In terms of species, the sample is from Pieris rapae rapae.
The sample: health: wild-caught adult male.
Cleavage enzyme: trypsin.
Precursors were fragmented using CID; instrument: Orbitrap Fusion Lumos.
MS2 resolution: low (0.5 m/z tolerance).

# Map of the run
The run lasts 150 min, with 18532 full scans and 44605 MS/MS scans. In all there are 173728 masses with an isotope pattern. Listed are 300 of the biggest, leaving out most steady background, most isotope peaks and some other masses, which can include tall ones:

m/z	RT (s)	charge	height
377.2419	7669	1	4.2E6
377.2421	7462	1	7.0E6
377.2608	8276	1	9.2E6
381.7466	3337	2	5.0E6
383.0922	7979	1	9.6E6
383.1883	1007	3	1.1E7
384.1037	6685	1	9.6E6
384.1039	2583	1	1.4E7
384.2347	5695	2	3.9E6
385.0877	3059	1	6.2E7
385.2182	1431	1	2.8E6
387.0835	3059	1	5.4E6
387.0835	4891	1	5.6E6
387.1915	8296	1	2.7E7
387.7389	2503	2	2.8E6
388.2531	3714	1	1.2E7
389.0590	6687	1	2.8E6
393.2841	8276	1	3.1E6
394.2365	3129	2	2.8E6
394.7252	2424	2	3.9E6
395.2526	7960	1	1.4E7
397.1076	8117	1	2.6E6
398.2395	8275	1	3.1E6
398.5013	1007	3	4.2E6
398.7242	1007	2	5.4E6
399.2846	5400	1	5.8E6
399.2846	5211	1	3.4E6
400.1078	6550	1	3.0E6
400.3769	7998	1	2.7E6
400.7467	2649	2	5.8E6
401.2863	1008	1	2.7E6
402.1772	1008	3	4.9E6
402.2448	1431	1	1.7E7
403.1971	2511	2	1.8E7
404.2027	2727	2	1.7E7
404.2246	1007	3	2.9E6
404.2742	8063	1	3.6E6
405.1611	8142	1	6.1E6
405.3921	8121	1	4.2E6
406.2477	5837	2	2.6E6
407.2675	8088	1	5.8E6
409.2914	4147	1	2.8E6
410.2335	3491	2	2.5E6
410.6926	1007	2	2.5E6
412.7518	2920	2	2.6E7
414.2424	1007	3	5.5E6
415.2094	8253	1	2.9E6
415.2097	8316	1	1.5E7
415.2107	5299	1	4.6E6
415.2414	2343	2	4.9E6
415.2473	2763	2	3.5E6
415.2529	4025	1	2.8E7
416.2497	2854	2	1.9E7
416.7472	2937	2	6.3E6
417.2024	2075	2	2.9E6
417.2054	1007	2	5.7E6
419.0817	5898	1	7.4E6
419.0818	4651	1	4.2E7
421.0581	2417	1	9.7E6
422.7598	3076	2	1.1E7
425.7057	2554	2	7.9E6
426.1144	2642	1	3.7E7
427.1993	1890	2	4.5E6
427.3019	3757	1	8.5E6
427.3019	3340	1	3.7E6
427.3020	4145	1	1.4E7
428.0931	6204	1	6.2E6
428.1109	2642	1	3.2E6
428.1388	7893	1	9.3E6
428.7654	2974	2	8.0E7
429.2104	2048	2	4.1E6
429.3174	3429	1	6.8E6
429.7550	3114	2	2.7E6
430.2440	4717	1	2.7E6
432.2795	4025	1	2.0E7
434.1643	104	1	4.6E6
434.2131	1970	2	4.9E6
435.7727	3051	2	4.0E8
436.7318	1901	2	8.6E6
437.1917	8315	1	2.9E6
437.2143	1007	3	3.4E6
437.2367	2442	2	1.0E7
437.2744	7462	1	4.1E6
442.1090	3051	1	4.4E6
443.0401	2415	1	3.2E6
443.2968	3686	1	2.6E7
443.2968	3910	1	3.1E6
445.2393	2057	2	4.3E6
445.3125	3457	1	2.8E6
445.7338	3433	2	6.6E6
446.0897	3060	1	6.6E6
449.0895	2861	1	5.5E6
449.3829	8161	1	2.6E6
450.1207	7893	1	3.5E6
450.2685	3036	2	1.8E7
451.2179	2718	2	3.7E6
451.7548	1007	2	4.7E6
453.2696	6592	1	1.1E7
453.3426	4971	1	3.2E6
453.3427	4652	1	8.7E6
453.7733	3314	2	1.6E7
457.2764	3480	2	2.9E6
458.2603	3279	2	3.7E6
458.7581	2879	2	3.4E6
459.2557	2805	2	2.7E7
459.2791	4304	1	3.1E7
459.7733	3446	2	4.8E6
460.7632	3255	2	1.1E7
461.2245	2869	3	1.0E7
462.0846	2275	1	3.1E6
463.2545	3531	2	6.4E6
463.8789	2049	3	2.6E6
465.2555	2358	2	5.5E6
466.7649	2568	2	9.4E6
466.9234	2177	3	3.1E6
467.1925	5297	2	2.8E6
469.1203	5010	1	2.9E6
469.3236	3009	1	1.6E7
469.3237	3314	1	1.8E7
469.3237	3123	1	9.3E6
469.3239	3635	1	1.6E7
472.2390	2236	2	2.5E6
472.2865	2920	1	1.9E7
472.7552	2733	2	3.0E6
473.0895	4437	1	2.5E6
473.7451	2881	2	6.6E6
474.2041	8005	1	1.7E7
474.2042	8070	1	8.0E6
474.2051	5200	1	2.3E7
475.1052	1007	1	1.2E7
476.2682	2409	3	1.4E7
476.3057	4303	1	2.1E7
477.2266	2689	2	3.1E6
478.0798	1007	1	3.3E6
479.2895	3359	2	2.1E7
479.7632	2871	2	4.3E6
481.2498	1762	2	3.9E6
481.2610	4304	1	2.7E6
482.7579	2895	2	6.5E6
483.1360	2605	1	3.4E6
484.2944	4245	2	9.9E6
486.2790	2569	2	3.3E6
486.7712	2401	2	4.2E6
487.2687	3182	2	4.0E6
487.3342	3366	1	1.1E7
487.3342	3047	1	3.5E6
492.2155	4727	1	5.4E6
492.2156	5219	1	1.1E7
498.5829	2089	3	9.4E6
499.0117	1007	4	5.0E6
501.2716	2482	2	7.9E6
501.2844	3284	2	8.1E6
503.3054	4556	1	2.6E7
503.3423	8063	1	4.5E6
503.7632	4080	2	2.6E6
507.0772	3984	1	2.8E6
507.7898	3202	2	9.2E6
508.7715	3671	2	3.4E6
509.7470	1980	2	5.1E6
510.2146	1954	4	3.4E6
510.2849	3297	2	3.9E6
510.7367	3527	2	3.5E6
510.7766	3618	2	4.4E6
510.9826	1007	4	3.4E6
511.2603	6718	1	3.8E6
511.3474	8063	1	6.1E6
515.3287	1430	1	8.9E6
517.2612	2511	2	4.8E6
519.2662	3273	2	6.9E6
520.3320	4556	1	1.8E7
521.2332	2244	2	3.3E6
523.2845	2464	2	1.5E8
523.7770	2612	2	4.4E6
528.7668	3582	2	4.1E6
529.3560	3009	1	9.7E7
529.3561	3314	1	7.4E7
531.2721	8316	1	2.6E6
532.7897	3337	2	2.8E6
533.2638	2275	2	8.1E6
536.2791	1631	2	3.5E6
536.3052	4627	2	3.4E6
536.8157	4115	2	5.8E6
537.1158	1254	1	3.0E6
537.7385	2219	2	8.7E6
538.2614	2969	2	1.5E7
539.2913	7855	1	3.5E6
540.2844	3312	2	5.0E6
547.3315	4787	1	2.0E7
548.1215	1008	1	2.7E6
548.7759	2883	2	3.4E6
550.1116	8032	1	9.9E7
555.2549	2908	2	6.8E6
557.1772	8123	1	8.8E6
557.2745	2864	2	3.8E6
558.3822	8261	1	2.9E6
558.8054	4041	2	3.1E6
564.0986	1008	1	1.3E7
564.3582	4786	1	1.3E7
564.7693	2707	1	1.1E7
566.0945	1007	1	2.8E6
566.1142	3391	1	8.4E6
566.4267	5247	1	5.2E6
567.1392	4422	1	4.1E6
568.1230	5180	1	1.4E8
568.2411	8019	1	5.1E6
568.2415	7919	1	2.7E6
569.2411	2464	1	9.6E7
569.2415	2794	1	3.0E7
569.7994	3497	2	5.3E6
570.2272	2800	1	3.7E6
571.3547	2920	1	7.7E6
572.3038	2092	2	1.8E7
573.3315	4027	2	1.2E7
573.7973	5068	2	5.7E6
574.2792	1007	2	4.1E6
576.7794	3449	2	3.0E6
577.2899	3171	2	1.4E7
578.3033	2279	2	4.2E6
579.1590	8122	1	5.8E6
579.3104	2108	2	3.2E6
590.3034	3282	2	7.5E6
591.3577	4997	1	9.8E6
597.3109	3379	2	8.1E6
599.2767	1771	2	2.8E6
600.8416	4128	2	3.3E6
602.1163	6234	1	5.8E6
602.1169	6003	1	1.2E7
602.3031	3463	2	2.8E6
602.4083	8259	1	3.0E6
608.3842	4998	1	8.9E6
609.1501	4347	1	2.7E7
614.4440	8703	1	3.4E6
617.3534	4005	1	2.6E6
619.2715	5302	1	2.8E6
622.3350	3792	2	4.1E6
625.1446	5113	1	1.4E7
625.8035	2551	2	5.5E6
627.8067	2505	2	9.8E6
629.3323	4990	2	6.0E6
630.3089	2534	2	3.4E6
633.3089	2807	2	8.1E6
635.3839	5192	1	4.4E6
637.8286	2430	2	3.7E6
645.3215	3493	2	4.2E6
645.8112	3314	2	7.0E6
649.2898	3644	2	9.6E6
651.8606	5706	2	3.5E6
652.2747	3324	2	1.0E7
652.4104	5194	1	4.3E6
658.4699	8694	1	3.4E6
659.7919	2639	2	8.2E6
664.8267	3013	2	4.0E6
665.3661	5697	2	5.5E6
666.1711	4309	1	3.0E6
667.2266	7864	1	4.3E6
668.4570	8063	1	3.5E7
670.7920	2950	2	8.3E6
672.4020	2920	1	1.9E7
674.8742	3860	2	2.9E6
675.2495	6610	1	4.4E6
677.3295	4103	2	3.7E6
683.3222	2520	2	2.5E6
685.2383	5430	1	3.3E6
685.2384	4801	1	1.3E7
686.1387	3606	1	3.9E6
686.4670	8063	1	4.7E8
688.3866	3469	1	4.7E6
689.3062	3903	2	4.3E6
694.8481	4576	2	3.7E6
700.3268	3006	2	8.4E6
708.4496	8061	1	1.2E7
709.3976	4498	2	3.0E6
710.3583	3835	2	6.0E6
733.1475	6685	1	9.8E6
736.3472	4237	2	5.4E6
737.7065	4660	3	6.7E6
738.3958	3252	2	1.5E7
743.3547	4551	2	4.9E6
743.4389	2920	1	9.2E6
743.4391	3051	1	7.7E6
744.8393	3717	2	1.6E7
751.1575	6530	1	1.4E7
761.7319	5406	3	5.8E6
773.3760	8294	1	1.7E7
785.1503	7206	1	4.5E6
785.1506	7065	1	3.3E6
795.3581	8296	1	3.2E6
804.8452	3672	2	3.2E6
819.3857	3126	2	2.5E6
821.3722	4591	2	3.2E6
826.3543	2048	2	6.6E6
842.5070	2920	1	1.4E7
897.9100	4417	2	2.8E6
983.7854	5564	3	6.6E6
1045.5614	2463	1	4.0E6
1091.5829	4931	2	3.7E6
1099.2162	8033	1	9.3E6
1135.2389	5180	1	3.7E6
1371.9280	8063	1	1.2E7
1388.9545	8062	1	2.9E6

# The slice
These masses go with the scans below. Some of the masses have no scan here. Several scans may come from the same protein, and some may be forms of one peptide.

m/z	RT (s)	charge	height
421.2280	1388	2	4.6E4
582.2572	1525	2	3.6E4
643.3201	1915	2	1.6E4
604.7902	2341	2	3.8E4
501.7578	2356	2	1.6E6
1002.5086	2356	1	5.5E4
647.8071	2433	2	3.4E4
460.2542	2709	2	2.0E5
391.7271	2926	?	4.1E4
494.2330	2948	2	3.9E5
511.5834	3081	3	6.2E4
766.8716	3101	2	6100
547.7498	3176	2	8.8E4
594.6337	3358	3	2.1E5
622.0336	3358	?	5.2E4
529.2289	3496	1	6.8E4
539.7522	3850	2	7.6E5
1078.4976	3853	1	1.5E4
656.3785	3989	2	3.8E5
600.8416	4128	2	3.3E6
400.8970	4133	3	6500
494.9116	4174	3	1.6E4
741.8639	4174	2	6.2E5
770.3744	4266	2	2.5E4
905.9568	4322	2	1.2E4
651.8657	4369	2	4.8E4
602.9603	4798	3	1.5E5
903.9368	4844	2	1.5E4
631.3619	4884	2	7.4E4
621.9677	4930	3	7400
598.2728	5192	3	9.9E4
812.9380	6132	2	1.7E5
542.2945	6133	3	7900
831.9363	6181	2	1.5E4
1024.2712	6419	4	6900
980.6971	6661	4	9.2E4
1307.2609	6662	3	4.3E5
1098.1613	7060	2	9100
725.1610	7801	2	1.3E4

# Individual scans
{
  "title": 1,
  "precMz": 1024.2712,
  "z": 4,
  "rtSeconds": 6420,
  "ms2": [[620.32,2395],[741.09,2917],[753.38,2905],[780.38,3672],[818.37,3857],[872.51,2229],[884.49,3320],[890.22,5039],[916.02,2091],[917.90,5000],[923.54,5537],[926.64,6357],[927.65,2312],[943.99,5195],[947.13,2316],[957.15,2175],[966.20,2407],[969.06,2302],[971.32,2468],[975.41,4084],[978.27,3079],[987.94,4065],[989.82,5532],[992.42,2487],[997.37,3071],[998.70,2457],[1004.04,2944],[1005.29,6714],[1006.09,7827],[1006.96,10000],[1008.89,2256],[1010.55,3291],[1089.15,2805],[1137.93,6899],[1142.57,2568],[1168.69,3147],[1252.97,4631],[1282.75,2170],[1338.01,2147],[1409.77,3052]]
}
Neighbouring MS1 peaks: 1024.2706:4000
Candidates, best first: unidentified

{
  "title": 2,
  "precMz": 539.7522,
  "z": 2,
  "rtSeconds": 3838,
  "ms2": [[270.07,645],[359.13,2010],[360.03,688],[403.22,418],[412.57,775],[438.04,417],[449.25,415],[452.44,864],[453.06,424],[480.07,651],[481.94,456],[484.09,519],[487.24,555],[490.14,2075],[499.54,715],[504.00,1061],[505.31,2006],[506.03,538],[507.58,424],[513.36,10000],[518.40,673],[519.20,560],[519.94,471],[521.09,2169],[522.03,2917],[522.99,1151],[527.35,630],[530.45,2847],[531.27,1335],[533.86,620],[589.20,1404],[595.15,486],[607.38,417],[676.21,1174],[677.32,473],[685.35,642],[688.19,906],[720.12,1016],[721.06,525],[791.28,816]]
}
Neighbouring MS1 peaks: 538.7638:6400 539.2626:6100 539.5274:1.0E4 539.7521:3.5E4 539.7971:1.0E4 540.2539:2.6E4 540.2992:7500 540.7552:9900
Candidates, best first: {"SSLDWMPSR": "near certain"}
Interpreted peaks: b3-H2O (270.07) | y3 (359.13) | y3 isotope (360.03) | b4 (403.22) | y4 (490.14) | b5 (589.20) | y5 (676.21) | y5 isotope (677.32) | b6 (720.12) | b6 isotope (721.06) | y6 (791.28)

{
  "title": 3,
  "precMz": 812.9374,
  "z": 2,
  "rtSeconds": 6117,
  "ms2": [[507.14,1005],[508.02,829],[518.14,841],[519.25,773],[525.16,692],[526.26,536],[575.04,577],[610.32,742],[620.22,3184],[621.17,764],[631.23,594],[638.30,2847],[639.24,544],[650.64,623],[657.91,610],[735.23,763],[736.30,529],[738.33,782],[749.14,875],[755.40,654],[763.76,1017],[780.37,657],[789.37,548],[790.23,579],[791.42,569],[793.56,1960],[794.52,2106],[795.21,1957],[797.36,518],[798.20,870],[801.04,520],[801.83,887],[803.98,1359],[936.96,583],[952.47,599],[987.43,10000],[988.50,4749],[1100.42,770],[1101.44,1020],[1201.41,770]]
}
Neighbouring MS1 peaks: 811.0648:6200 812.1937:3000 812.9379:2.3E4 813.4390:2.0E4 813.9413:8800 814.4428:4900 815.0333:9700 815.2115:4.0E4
Candidates, best first: {"FYLTLPDGSLPVFR": "very likely"}
Interpreted peaks: b4-H2O (507.14) | y4 (518.14) | b4 (525.16) | a5 (610.32) | b5-H2O (620.22) | y5 (631.23) | b5 (638.30) | b5 isotope (639.24) | y12++ (657.91) | b6 (735.23) | precursor-H2O++ (803.98) | y9 (987.43) | y9 isotope (988.50) | y10 (1100.42)

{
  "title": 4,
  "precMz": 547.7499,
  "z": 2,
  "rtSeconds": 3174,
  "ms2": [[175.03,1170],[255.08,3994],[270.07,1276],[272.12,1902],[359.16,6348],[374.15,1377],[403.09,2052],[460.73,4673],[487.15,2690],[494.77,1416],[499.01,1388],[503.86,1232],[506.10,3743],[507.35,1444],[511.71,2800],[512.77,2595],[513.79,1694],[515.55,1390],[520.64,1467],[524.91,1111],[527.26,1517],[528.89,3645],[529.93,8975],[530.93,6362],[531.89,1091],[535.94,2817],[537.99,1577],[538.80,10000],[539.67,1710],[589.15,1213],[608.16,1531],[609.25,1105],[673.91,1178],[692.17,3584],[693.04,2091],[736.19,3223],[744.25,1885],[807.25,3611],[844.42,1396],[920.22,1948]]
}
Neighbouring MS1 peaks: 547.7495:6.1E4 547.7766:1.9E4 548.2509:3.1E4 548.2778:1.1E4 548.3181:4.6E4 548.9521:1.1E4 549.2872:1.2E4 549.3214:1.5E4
Relative to scan 2, the neutral mass is about 16.00 Da heavier. Shared peaks include scan 2's b4, b5 and y3. Shifted by that mass: that scan's b6 to 736.19, y4 to 506.10, y5 to 692.17, y6 to 807.25.
Candidates, best first: {"SSLDWM[Oxidation]PSR": "near certain"}
Interpreted peaks: y1 or b2 (175.03) | b3-H2O (270.07) | y3 (359.16) | b4 (403.09) | y7++ (460.73) | y4 (506.10) | precursor-H2O++ (538.80) | b5 (589.15) | y5 (692.17) | y5 isotope (693.04) | b6 (736.19) | y6 (807.25) | b8 or y7 (920.22)

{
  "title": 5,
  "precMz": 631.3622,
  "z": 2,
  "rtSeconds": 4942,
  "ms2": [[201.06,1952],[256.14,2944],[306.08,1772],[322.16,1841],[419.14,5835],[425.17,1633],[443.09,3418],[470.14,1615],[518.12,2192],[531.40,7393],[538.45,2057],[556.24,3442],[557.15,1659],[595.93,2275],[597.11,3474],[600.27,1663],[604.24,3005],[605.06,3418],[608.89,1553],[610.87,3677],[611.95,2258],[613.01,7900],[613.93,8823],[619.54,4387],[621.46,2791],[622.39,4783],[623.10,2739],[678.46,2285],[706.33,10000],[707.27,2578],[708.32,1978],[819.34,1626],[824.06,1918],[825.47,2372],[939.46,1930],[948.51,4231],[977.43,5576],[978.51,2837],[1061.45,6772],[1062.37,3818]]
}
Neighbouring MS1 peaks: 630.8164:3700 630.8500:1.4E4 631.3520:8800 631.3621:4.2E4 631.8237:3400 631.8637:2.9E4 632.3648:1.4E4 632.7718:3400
Candidates, best first: {"TVLEISTVIMR": "near certain"}
Interpreted peaks: b2 (201.06) | y2 (306.08) | y3 (419.14) | b4-H2O (425.17) | b4 (443.09) | y4 (518.12) | y9++ (531.40) | b5 (556.24) | b5 isotope (557.15) | y5 (619.54) | precursor-H2O++ (622.39) | precursor-NH3++ (623.10) | y6 (706.33) | y6 isotope (707.27) | y7 (819.34) | b8-H2O (825.47) | y8 (948.51) | y9 (1061.45) | y9 isotope (1062.37)

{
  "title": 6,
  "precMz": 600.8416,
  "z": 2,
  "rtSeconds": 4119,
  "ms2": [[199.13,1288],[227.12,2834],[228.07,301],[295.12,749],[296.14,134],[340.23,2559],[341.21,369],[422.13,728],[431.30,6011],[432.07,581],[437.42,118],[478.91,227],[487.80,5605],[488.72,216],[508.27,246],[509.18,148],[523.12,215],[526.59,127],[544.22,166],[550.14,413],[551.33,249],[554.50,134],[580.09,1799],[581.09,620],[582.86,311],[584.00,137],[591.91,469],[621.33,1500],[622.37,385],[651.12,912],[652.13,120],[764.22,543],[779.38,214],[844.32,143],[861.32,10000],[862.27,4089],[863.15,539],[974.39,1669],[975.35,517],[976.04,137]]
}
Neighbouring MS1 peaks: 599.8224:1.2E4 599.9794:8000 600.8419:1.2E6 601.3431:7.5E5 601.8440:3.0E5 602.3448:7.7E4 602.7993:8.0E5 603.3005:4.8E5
Candidates, best first: {"ILLPIAGTSC[Carbamidomethyl]R": "near certain"}
Interpreted peaks: a2 (199.13) | b2 (227.12) | b3 (340.23) | y3 (422.13) | y8++ (431.30) | y9++ (487.80) | y4 (523.12) | b5 (550.14) | y5 (580.09) | y5 isotope (581.09) | precursor-H2O++ (591.91) | b6 (621.33) | b6 isotope (622.37) | y6 (651.12) | y6 isotope (652.13) | y7 (764.22) | b8 (779.38) | y8 (861.32) | y8 isotope (862.27) | y9 (974.39) | y9 isotope (975.35)

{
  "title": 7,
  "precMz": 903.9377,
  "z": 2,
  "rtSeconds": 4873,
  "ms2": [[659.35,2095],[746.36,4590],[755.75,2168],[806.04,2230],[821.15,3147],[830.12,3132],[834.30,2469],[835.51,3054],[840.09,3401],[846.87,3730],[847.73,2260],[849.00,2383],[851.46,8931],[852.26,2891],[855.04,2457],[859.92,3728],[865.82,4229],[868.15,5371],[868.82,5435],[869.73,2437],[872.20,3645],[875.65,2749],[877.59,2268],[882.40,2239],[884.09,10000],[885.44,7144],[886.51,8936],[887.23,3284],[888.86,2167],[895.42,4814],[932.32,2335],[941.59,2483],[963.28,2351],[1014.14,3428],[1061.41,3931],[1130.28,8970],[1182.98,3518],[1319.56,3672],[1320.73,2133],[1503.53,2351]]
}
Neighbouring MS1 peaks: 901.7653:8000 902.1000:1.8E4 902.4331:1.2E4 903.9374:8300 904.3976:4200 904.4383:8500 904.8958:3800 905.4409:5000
Candidates, best first: {"FRPVMDEIESDEALR": "very likely"}
Interpreted peaks: b6 (746.36) | y8 (932.32) | y9 (1061.41) | b11 (1319.56) | b11 isotope (1320.73) | y13 (1503.53)

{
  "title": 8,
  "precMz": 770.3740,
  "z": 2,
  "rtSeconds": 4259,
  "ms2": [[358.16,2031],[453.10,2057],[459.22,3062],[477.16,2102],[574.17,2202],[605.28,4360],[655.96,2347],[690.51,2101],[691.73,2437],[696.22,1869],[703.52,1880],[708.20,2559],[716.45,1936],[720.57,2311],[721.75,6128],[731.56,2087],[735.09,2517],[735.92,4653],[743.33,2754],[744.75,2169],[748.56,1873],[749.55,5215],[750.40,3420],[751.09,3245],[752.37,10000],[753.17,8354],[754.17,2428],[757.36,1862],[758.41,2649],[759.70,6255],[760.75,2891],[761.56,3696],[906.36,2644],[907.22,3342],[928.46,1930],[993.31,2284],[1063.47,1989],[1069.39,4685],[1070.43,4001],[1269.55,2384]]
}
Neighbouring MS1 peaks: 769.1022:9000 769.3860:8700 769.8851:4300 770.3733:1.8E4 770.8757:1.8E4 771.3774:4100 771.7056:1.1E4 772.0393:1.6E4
Candidates, best first: {"[Carbamidomethyl]-VNSLYSDVGAWSGK": "likely"}
Interpreted peaks: b3 (358.16) | b4-H2O (453.10) | y4-H2O (459.22) | y4 (477.16) | y6 (605.28) | precursor-H2O++ (761.56) | y9 (906.36) | b10 (1063.47) | y10 (1069.39) | y10 isotope (1070.43) | y12 (1269.55)

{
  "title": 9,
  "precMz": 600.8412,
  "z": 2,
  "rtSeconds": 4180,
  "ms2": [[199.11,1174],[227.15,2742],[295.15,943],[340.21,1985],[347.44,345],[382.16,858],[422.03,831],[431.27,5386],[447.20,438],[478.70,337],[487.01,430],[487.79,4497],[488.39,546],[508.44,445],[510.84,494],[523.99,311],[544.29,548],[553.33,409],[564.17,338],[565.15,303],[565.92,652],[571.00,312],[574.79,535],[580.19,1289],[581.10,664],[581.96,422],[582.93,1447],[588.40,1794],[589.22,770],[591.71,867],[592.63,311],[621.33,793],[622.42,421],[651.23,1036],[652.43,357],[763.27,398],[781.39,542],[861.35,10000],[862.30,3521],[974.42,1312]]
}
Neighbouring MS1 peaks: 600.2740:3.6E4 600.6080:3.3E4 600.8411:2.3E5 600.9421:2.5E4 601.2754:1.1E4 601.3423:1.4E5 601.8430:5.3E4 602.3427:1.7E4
Same precursor as scan 6. The peaks in common include that scan's b6, y3, y5, y6, y8, y8++, y9 and y9++.
Candidates, best first: {"ILLPIAGTSC[Carbamidomethyl]R": "near certain"}
Interpreted peaks: a2 (199.11) | b2 (227.15) | b3 (340.21) | y3 (422.03) | y8++ (431.27) | y9-H2O++ (478.70) | y9++ (487.79) | y10++ (544.29) | y5 (580.19) | precursor-H2O++ (591.71) | b6 (621.33) | b6 isotope (622.42) | y6 (651.23) | y8 (861.35) | y8 isotope (862.30) | y9 (974.42)

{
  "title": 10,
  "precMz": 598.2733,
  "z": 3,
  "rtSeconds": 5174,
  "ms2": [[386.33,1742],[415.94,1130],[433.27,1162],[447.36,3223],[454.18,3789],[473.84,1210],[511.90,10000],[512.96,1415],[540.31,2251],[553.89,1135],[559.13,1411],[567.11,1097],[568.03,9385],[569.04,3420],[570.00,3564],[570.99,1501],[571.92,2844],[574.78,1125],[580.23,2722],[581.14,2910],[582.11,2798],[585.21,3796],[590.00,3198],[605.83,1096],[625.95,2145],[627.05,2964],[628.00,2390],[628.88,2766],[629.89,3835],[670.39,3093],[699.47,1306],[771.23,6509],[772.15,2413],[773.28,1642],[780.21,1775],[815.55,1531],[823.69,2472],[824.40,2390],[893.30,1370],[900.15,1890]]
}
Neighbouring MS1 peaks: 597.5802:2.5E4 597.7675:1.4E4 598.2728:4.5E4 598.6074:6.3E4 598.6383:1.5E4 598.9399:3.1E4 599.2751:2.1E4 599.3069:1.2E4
Candidates, best first: {"SPVHIMDIEGEMFC[Carbamidomethyl]K": "near certain"}
Interpreted peaks: y6++ (386.33) | b8++ (447.36) | y3 (454.18) | b9++ (511.90) | b10++ (540.31) | y4 (585.21) | b12++ (670.39) | y6 (771.23) | y6 isotope (772.15) | b7 (780.21) | b14++ (823.69) | b8 (893.30)

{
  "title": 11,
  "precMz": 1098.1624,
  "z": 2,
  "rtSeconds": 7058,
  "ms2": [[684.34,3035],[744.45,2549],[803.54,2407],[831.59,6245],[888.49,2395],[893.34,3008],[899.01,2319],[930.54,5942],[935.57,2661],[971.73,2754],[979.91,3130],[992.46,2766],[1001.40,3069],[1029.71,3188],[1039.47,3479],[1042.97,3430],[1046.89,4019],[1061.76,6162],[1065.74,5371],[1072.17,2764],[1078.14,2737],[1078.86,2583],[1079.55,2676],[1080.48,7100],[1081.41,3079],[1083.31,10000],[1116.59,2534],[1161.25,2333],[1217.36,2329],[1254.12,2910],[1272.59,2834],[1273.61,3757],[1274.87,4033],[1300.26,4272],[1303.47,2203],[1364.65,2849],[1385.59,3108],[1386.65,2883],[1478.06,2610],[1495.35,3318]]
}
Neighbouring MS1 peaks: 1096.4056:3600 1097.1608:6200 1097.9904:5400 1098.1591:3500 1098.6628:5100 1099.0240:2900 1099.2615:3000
Candidates, best first: {"IINGGIAGIIGVSVVFPLDLVK isolated at M+1": "toss-up", "IIN[Deamidated]GGIAGIIGVSVVFPLDLVK": "long shot"}
Interpreted peaks (first sequence): y6 (684.34) | y7 (831.59) | y18++ (899.01) | y8 (930.54) | y9 (1029.71) | b12 (1078.86) | y10 (1116.59) | y12 (1272.59) | y13 (1385.59) | y13 isotope (1386.65)

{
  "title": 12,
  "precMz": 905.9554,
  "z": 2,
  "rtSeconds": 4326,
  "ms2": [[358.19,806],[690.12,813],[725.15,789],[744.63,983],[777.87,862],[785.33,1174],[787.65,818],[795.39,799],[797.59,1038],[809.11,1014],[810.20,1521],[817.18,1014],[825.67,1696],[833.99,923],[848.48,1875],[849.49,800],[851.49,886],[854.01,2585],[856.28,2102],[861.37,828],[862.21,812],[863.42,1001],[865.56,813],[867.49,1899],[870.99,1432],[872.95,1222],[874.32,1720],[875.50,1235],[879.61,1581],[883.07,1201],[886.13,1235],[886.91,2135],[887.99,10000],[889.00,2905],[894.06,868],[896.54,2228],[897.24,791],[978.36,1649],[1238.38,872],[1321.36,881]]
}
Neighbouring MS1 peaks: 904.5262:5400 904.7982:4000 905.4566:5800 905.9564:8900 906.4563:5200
Candidates, best first: {"TMAYNTETINLSLNPK isolated at M+1": "toss-up"}
Interpreted peaks: y3 (358.19) | y7 (785.33) | precursor-H2O++ (896.54)

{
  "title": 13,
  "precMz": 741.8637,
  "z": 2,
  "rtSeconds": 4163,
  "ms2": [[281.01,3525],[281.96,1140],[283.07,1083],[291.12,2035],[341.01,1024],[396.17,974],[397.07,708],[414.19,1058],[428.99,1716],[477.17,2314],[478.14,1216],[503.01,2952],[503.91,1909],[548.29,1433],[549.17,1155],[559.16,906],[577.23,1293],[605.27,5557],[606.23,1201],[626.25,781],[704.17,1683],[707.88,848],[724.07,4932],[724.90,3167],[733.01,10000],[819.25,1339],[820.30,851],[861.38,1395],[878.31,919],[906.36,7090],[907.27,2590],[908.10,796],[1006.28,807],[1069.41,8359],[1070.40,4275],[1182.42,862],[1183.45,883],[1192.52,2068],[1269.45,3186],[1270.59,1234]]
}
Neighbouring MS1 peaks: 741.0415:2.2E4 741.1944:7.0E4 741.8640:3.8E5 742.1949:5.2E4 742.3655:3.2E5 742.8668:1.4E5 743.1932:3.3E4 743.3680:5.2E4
Candidates, best first: {"VNSLYSDVGAWSGK": "near certain"}
Interpreted peaks: y3 (291.12) | b4-H2O (396.17) | b4 (414.19) | y4 (477.17) | y5 (548.29) | b5-H2O (559.16) | b5 (577.23) | y6 (605.27) | y6 isotope (606.23) | y12-H2O++ (626.25) | y7 (704.17) | precursor-H2O++ (733.01) | y8 (819.25) | y8 isotope (820.30) | b8-NH3 (861.38) | b8 (878.31) | y9 (906.36) | y9 isotope (907.27) | b10 (1006.28) | y10 (1069.41) | y10 isotope (1070.40) | y11 (1182.42) | b11 (1192.52) | y12 (1269.45) | y12 isotope (1270.59)

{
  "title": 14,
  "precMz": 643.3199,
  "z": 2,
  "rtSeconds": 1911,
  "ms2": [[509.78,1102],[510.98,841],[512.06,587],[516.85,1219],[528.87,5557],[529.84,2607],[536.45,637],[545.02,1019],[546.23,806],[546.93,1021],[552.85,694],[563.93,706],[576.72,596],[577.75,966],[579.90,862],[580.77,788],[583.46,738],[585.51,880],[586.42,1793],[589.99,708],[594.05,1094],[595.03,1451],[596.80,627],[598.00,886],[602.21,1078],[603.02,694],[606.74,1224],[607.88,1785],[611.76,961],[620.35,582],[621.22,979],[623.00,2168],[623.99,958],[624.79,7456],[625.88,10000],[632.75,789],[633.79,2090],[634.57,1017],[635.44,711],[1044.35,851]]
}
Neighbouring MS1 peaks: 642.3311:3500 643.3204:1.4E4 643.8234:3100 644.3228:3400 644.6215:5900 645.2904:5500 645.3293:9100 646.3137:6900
Candidates, best first: unassigned

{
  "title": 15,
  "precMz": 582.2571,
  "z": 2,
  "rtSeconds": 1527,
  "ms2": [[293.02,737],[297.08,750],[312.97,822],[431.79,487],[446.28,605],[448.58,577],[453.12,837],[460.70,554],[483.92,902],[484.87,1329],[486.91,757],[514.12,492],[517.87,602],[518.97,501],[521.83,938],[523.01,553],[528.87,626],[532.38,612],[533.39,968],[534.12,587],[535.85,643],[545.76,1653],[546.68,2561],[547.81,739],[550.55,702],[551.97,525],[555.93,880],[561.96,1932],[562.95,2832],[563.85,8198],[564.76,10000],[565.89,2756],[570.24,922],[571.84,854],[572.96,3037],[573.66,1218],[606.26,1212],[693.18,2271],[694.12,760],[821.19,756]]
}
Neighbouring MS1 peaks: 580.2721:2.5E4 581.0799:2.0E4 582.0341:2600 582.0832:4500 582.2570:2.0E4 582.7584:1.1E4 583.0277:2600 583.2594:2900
Candidates, best first: {"ENVQSC[Carbamidomethyl]EAAR": "very likely"}
Interpreted peaks: y4 (446.28) | b4-H2O (453.12) | y8++ (460.70) | y9++ (517.87) | precursor-H2O++ (572.96) | y5 (606.26) | y6 (693.18) | y6 isotope (694.12) | y7 (821.19)

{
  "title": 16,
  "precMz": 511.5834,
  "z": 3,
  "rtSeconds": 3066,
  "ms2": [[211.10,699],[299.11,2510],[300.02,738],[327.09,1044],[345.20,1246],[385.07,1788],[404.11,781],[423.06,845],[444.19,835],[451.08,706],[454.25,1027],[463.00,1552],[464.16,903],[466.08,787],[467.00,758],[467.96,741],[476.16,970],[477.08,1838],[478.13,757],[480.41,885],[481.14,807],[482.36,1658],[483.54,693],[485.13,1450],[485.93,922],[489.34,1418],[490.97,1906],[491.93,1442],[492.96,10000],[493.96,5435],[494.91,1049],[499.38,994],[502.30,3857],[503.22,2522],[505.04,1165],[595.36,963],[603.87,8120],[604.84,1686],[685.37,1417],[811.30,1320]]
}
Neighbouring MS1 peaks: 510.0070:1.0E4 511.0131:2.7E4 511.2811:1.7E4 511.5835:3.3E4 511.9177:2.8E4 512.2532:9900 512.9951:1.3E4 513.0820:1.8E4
Candidates, best first: {"YYNEFKDEVVAR": "near certain"}
Interpreted peaks: a2 (299.11) | b2 (327.09) | y3 (345.20) | b6++ or b3-H2O (423.06) | y4 (444.19) | b7++ (481.14) | y8++ (482.36) | y10++ (603.87) | y11++ (685.37)

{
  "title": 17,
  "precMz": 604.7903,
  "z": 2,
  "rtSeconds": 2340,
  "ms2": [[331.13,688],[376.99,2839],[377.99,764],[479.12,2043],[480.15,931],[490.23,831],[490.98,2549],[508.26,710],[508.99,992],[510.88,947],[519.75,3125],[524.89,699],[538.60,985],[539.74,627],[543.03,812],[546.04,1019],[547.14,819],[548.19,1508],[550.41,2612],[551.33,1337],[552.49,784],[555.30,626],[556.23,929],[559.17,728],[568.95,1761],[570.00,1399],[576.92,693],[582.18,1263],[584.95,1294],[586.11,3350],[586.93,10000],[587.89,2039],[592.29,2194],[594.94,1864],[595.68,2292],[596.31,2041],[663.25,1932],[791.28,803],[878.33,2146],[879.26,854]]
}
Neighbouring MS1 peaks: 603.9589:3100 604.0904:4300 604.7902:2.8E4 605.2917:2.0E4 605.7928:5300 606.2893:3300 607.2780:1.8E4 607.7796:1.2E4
Candidates, best first: {"LGC[Carbamidomethyl]SQALC[Carbamidomethyl]TAK": "near certain"}
Interpreted peaks: b3 (331.13) | y4 (479.12) | y9++ (519.75) | b5 (546.04) | y10++ (548.19) | y5 (592.29) | precursor-H2O++ (595.68) | y6 (663.25) | y7 (791.28) | y8 (878.33) | y8 isotope (879.26)

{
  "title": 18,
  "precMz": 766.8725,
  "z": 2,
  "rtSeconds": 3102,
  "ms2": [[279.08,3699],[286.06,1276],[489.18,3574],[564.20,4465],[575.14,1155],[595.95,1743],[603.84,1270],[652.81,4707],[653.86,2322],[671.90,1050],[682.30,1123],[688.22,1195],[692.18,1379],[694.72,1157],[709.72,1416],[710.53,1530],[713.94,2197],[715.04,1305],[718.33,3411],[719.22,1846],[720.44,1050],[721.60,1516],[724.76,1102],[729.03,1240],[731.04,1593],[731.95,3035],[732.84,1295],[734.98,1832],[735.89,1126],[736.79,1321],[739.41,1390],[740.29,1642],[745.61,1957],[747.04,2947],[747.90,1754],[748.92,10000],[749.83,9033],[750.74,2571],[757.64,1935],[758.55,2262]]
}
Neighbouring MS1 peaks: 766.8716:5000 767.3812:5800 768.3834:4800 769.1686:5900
Candidates, best first: {"YYNEFKDEVVAR": "toss-up"}
Interpreted peaks: y10++ (603.84) | y6 (688.22)

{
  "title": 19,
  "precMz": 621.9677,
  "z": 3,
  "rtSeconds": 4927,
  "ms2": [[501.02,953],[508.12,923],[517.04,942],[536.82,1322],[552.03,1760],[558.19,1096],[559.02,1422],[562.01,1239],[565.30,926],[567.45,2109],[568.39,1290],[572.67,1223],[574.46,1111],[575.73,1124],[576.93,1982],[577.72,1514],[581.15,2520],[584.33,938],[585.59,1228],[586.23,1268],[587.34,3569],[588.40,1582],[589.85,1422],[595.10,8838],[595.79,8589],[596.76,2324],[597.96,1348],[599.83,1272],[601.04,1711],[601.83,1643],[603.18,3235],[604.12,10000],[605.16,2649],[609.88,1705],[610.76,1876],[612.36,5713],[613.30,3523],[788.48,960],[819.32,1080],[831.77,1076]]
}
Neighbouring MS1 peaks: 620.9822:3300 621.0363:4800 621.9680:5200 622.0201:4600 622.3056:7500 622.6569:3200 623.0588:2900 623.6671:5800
Candidates, best first: {"[Carbamidomethyl]-FRPVMDEIESDEALR": "long shot"}
Interpreted peaks: y5 (603.18) | y7 (819.32)

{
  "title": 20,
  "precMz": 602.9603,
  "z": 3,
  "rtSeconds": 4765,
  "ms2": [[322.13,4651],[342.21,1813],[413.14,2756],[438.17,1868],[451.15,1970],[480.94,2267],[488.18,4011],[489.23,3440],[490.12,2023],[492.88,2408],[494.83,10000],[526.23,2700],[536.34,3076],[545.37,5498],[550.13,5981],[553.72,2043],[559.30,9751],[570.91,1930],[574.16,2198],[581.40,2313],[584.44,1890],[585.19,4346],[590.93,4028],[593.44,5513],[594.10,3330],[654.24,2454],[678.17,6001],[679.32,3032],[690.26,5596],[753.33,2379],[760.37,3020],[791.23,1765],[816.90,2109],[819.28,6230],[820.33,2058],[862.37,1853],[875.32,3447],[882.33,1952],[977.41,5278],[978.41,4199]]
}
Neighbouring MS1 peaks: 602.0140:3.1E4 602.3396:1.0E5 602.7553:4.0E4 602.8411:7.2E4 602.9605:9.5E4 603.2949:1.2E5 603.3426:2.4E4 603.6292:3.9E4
Candidates, best first: {"FRPVMDEIESDEALR": "near certain"}
Interpreted peaks: y3-NH3 (342.21) | b7++ (438.17) | y4 (488.18) | b8++ (494.83) | b9++ (559.30) | y11++ (654.24) | y6 (690.26) | b13++ (760.37) | b14++ (816.90) | y7 (819.28) | y7 isotope (820.33) | b7 (875.32)

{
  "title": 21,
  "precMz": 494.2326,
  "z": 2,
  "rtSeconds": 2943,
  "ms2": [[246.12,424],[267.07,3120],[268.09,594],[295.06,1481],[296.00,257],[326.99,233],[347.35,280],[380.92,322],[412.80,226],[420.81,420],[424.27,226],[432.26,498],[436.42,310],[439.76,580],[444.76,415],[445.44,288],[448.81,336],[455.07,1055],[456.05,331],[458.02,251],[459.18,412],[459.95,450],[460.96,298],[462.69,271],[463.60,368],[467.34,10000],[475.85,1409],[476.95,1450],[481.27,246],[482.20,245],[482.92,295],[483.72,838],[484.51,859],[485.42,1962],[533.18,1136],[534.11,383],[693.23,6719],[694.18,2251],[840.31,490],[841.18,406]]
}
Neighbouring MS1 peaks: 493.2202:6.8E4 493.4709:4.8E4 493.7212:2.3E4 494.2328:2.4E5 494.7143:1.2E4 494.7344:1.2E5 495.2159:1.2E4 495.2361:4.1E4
Candidates, best first: {"FFC[Carbamidomethyl]TGEVK": "near certain"}
Interpreted peaks: y2 (246.12) | a2 (267.07) | b2 (295.06) | y4 (432.26) | b3 (455.07) | b3 isotope (456.05) | precursor-H2O++ (485.42) | y5 (533.18) | y5 isotope (534.11) | y6 (693.23) | y6 isotope (694.18) | y7 (840.31)

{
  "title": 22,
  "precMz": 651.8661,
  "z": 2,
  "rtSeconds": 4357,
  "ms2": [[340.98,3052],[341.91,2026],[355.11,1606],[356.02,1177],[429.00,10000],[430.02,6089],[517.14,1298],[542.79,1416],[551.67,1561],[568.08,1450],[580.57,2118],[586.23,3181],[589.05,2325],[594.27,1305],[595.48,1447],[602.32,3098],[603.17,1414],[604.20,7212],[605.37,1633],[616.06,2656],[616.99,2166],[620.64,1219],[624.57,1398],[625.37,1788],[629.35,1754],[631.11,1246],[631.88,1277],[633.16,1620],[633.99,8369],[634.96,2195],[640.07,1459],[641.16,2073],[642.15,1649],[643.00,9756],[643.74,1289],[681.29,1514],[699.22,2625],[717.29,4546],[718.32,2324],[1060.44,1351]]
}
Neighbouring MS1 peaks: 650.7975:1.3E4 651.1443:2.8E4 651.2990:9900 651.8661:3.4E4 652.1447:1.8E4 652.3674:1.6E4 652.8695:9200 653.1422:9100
Candidates, best first: {"LEETLLSTLQR": "near certain"}
Interpreted peaks: y4 (517.14) | b5-H2O (568.08) | b5 (586.23) | y10++ (595.48) | y5 (604.20) | y5 isotope (605.37) | precursor-H2O++ (643.00) | b6-H2O (681.29) | b6 (699.22) | y6 (717.29) | y6 isotope (718.32) | y9 (1060.44)

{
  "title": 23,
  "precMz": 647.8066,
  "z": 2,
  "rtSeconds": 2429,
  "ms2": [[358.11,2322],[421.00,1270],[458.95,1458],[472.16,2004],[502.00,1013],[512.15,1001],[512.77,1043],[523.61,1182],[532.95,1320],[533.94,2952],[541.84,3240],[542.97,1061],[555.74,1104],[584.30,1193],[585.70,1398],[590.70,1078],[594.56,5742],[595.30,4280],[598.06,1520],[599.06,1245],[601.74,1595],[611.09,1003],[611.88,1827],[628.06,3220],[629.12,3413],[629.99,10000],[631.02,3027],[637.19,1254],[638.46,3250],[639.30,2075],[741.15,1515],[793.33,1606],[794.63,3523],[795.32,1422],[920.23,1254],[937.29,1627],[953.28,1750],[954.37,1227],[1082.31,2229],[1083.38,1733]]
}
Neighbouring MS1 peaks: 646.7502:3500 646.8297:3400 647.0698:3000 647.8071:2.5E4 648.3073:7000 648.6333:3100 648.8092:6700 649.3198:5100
Candidates, best first: {"VLEC[Carbamidomethyl]YSANPNK": "near certain"}
Interpreted peaks: y3 (358.11) | y4 (472.16) | b4 (502.00) | y9++ (541.84) | a5 (637.19) | precursor-H2O++ (638.46) | y7 (793.33) | b8-NH3 (920.23) | b8 (937.29) | y8 (953.28) | y8 isotope (954.37) | y9 (1082.31) | y9 isotope (1083.38)

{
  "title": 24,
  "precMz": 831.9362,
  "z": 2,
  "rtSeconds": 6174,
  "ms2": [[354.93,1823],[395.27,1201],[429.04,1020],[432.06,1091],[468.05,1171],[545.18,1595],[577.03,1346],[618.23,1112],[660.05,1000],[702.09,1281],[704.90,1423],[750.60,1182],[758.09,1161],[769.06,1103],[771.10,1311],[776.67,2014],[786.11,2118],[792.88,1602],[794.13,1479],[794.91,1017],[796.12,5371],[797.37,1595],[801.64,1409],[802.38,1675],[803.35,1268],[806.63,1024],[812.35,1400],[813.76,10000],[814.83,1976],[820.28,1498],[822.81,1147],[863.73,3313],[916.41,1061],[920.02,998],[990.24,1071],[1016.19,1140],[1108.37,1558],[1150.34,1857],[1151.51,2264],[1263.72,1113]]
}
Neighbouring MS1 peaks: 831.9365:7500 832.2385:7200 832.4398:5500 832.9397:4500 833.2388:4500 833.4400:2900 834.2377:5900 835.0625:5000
Candidates, best first: {"LTNALSFIEELEQR": "very likely"}
Interpreted peaks: y3 (432.06) | y4 (545.18) | precursor-H2O++ (822.81) | y7 (916.41) | y9 (1150.34) | y10 (1263.72)

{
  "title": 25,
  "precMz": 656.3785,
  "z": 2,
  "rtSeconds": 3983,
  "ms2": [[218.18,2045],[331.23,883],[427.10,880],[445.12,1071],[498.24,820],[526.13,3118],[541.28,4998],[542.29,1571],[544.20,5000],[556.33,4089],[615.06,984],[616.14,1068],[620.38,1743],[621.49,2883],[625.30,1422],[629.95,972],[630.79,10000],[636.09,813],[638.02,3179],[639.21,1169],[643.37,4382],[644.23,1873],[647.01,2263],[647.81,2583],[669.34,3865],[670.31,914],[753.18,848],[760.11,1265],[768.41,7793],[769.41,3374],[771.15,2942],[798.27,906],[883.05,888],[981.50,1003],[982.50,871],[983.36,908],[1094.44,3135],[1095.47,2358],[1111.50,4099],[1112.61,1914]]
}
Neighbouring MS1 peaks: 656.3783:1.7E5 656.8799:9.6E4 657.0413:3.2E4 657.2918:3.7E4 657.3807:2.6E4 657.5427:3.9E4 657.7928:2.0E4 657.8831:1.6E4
Candidates, best first: {"TVEDVVQPIIAK": "near certain"}
Interpreted peaks: y2 (218.18) | y3 (331.23) | b4-H2O (427.10) | b4 (445.12) | b5-H2O (526.13) | y5 (541.28) | y5 isotope (542.29) | b5 (544.20) | y10++ (556.33) | b6-H2O (625.30) | b6 (643.37) | b6 isotope (644.23) | y6 (669.34) | y6 isotope (670.31) | b7-H2O (753.18) | y7 (768.41) | y7 isotope (769.41) | b7 (771.15) | b9 (981.50) | b10 (1094.44) | b10 isotope (1095.47) | y10 (1111.50) | y10 isotope (1112.61)

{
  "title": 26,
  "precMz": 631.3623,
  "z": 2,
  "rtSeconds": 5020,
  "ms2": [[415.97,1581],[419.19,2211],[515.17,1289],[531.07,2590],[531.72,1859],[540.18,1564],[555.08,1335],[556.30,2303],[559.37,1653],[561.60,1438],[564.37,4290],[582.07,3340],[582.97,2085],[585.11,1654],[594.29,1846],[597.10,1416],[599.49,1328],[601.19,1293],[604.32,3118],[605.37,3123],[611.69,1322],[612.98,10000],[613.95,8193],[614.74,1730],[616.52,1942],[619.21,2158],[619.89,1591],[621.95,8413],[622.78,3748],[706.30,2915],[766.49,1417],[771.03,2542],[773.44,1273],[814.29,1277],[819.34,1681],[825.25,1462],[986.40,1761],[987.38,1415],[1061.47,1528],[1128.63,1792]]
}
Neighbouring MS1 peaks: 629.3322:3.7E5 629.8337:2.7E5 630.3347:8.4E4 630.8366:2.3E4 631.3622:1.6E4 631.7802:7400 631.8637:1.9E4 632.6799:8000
Same precursor as scan 5. The peaks in common include scan 5's b5, y3, y5, y6, y7 and y9.
Candidates, best first: {"TVLEISTVIMR": "near certain"}
Interpreted peaks: y3 (419.19) | b5 (556.30) | y5 (619.21) | precursor-H2O++ (621.95) | y6 (706.30) | y7 (819.34) | y9 (1061.47)

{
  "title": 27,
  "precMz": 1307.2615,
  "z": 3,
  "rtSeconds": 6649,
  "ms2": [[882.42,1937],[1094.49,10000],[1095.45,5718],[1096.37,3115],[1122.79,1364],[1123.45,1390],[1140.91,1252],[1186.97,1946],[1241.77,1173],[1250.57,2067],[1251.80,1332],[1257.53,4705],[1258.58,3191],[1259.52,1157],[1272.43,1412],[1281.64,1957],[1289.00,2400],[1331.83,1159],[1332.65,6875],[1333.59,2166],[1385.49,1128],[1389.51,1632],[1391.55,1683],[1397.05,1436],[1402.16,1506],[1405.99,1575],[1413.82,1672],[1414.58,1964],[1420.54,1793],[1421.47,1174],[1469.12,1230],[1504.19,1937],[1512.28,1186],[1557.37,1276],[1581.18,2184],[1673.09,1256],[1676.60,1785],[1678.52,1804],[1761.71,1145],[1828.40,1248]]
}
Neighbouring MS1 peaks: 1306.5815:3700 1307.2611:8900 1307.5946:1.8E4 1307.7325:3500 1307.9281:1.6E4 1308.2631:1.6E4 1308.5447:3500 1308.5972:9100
Candidates, best first: {"EYLLAC[Carbamidomethyl]DFYEDQESPVADLLQYYPDPDPEISPK": "toss-up"}
Interpreted peaks: y8 (882.42) | y10 (1094.49) | y10 isotope (1095.45) | y20++ (1122.79) | y21++ or b20++ (1186.97) | b21++ (1250.57) | y11 (1257.53) | y11 isotope (1258.58) | a11 (1391.55) | b23++ (1413.82) | y12 (1420.54) | y12 isotope (1421.47) | b13 (1676.60)

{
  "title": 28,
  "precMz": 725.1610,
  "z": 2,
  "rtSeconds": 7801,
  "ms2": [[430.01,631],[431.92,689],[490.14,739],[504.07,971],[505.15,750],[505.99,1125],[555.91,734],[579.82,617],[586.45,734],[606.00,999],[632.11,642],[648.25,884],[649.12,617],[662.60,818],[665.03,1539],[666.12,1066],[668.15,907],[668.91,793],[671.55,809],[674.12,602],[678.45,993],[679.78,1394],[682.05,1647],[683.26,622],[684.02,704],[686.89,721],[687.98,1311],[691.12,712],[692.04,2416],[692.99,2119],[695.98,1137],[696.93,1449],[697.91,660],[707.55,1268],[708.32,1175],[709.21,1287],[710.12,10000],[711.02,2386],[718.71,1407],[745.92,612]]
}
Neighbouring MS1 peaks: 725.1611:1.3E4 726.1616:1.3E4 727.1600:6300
Candidates, best first: no confident match

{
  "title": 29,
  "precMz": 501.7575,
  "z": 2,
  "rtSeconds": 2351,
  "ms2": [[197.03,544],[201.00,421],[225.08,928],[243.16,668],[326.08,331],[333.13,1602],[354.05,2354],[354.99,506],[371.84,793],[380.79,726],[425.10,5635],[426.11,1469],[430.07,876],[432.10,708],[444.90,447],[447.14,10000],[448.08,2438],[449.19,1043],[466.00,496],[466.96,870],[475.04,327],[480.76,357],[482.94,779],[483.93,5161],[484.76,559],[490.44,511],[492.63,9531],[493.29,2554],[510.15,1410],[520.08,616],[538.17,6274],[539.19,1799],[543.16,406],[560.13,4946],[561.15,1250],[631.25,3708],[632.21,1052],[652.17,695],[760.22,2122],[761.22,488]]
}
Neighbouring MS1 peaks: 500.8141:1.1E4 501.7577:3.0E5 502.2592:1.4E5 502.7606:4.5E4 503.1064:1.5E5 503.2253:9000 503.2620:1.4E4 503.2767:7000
Candidates, best first: {"ELEAINGEK": "near certain"}
Interpreted peaks: b2-H2O (225.08) | b2 (243.16) | y3 (333.13) | b3-H2O (354.05) | b3-H2O isotope (354.99) | y7++ (380.79) | b4-H2O (425.10) | b4-H2O isotope (426.11) | y4-NH3 (430.07) | y4 (447.14) | y4 isotope (448.08) | precursor-H2O++ (492.63) | b5-H2O (538.17) | b5-H2O isotope (539.19) | y5-NH3 (543.16) | y5 (560.13) | y5 isotope (561.15) | y6 (631.25) | y6 isotope (632.21) | b6-H2O (652.17) | y7 (760.22) | y7 isotope (761.22)

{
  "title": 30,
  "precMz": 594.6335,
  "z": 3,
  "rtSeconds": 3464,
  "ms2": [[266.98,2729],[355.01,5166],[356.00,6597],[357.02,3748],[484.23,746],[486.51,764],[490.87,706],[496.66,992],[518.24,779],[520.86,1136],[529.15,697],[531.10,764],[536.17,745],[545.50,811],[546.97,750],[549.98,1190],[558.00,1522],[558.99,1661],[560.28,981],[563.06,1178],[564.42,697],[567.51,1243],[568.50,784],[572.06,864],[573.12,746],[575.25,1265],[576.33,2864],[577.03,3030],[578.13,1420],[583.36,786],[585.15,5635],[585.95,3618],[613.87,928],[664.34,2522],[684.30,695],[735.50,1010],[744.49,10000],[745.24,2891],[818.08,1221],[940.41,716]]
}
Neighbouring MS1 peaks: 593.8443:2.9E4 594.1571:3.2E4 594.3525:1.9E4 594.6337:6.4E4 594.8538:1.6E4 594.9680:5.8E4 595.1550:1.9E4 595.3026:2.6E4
Candidates, best first: {"FFC[Carbamidomethyl]TGEVKEPIVNNK": "near certain"}
Interpreted peaks: y13+++ (496.66) | y9++ (520.86) | b9++ (549.98) | y10-H2O++ (576.33) | y10++ (585.15) | y11++ (613.87) | y12++ (664.34) | y6 (684.30) | y13-H2O++ (735.50) | y13++ (744.49) | y14++ (818.08)

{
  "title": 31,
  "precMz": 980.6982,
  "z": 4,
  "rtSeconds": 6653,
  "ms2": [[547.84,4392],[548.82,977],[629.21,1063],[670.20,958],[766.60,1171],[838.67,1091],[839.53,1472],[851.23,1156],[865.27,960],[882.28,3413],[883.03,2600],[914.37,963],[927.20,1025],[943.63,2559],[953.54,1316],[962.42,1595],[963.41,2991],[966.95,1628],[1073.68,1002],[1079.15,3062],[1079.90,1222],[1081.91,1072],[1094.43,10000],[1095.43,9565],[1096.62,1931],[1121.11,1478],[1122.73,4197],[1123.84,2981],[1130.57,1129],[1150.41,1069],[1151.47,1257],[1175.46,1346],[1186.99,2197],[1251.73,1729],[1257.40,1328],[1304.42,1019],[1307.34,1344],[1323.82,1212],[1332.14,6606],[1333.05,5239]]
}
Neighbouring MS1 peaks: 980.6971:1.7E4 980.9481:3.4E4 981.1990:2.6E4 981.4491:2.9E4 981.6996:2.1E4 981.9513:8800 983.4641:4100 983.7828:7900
Candidates, best first: {"EYLLAC[Carbamidomethyl]DFYEDQESPVADLLQYYPDPDPEISPK": "very likely"}
Interpreted peaks: y10++ (547.84) | y11++ (629.21) | y6 (670.20) | b7 (865.27) | y8 (882.28) | b18++ (1073.68) | y19++ (1079.15) | y10 (1094.43) | b19-H2O++ (1121.11) | y20++ (1122.73) | b9 (1175.46) | y21++ or b20++ (1186.99) | y11 (1257.40) | b10 (1304.42) | b22++ (1332.14)

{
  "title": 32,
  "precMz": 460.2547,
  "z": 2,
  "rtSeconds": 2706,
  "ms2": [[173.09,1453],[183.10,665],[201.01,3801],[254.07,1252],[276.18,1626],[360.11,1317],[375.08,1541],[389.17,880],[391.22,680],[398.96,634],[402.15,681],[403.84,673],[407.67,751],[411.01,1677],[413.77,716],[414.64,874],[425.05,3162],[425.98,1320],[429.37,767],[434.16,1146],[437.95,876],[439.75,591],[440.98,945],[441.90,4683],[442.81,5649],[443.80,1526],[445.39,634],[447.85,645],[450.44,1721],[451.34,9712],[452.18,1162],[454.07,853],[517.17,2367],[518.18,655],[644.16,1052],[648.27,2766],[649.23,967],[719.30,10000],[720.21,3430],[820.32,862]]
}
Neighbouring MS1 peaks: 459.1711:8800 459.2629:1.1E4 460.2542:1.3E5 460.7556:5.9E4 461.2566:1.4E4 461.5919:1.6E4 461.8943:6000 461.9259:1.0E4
Candidates, best first: {"VTAMQLTR": "near certain"}
Interpreted peaks: a2 (173.09) | b2-H2O (183.10) | b2 (201.01) | b3-H2O (254.07) | y2 (276.18) | y6++ (360.11) | y3 (389.17) | precursor-H2O++ (451.34) | y4 (517.17) | y4 isotope (518.18) | b6 (644.16) | y5 (648.27) | y5 isotope (649.23) | y6 (719.30) | y6 isotope (720.21) | y7 (820.32)

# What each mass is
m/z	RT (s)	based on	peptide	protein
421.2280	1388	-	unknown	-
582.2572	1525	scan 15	ENVQSC[Carbamidomethyl]EAAR	Tektin (A0A9P0TFT9)
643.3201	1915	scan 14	unknown	-
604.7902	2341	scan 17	LGC[Carbamidomethyl]SQALC[Carbamidomethyl]TAK	SCP domain-containing protein (A0A821L5Q7)
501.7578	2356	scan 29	ELEAINGEK	Uncharacterized protein (A0A821LBT9)
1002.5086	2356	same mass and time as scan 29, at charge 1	ELEAINGEK	Uncharacterized protein (A0A821LBT9)
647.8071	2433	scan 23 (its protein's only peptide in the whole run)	VLEC[Carbamidomethyl]YSANPNK	MICOS complex subunit MIC19 (A0A9P0X3K5) (rests on one peptide)
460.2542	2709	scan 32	VTAMQLTR	Mitochondrial glutamate carrier 2 (A0A9P0TCB4)
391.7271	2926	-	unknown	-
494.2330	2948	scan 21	FFC[Carbamidomethyl]TGEVK	Uncharacterized protein (A0A821LBT9)
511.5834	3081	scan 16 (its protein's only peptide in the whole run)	YYNEFKDEVVAR	Uncharacterized protein (A0A9P0T6T1) (rests on one peptide)
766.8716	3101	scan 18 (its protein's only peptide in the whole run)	YYNEFKDEVVAR (uncertain)	Uncharacterized protein (A0A9P0T6T1), if the peptide is right (rests on one peptide)
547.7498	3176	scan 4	SSLDWM[Oxidation]PSR	Uncharacterized protein (A0A821LBT9)
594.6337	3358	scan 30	FFC[Carbamidomethyl]TGEVKEPIVNNK	Uncharacterized protein (A0A821LBT9)
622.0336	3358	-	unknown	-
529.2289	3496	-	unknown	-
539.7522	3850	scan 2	SSLDWMPSR	Uncharacterized protein (A0A821LBT9)
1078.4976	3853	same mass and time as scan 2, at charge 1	SSLDWMPSR	Uncharacterized protein (A0A821LBT9)
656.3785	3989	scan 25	TVEDVVQPIIAK	Uncharacterized protein (A0A9P0XI18)
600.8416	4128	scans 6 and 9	ILLPIAGTSC[Carbamidomethyl]R	Uncharacterized protein (A0A821LBT9)
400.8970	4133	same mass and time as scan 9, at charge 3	ILLPIAGTSC[Carbamidomethyl]R	Uncharacterized protein (A0A821LBT9)
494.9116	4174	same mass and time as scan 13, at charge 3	VNSLYSDVGAWSGK	Uncharacterized protein (A0A821LBT9)
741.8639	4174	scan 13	VNSLYSDVGAWSGK	Uncharacterized protein (A0A821LBT9)
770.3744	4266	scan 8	[Carbamidomethyl]-VNSLYSDVGAWSGK (uncertain)	Uncharacterized protein (A0A821LBT9), if the peptide is right
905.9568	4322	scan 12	TMAYNTETINLSLNPK isolated at M+1 (only a guess)	Tektin (A0A9P0TFT9), if the peptide is right
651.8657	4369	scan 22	LEETLLSTLQR	Tektin (A0A9P0TFT9)
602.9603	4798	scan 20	FRPVMDEIESDEALR	Uncharacterized protein (A0A821LBT9)
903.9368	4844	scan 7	FRPVMDEIESDEALR	Uncharacterized protein (A0A821LBT9)
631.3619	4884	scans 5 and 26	TVLEISTVIMR	Uncharacterized protein (A0A821LBT9)
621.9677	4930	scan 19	[Carbamidomethyl]-FRPVMDEIESDEALR (only a guess)	Uncharacterized protein (A0A821LBT9), if the peptide is right
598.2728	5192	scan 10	SPVHIMDIEGEMFC[Carbamidomethyl]K	Uncharacterized protein (A0A821LBT9)
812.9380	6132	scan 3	FYLTLPDGSLPVFR	Mitochondrial glutamate carrier 2 (A0A9P0TCB4)
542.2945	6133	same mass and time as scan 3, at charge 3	FYLTLPDGSLPVFR	Mitochondrial glutamate carrier 2 (A0A9P0TCB4)
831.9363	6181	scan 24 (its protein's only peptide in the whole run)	LTNALSFIEELEQR	Cilia- and flagella-associated protein 58 central coiled coil domain-containing protein (A0A9P0TWP9) (rests on one peptide)
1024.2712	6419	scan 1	unknown	-
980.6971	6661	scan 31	EYLLAC[Carbamidomethyl]DFYEDQESPVADLLQYYPDPDPEISPK	Uncharacterized protein (A0A821LBT9)
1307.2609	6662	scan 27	EYLLAC[Carbamidomethyl]DFYEDQESPVADLLQYYPDPDPEISPK (uncertain)	Uncharacterized protein (A0A821LBT9), if the peptide is right
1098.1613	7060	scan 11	IINGGIAGIIGVSVVFPLDLVK isolated at M+1 (only a guess)	Mitochondrial glutamate carrier 2 (A0A9P0TCB4), if the peptide is right
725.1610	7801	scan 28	unknown	-

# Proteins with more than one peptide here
- Scans 2, 4, 5, 6, 7, 9, 10, 13, 20, 21, 26, 29, 30 and 31: 10 peptides of Uncharacterized protein (PMACD_LOCUS520, A0A821LBT9, Pieris macdunnoughi). These scans cover residues 34-71, 118-126, 132-142, 147-161, 168-178, 202-216 and 224-256 of its 259 residues. Scans 8, 19 and 27 may belong here too.
- Scans 3 and 32: 2 peptides of Mitochondrial glutamate carrier 2 (PIBRA_LOCUS4641, A0A9P0TCB4, Pieris brassicae). These scans cover residues 101-114 and 160-167 of its 311 residues. Scan 11 may belong here too.
- Scans 15 and 22: 2 peptides of Tektin (PIBRA_LOCUS6408, A0A9P0TFT9, Pieris brassicae). These scans cover residues 320-329 and 375-385 of its 504 residues. Scan 12 may belong here too.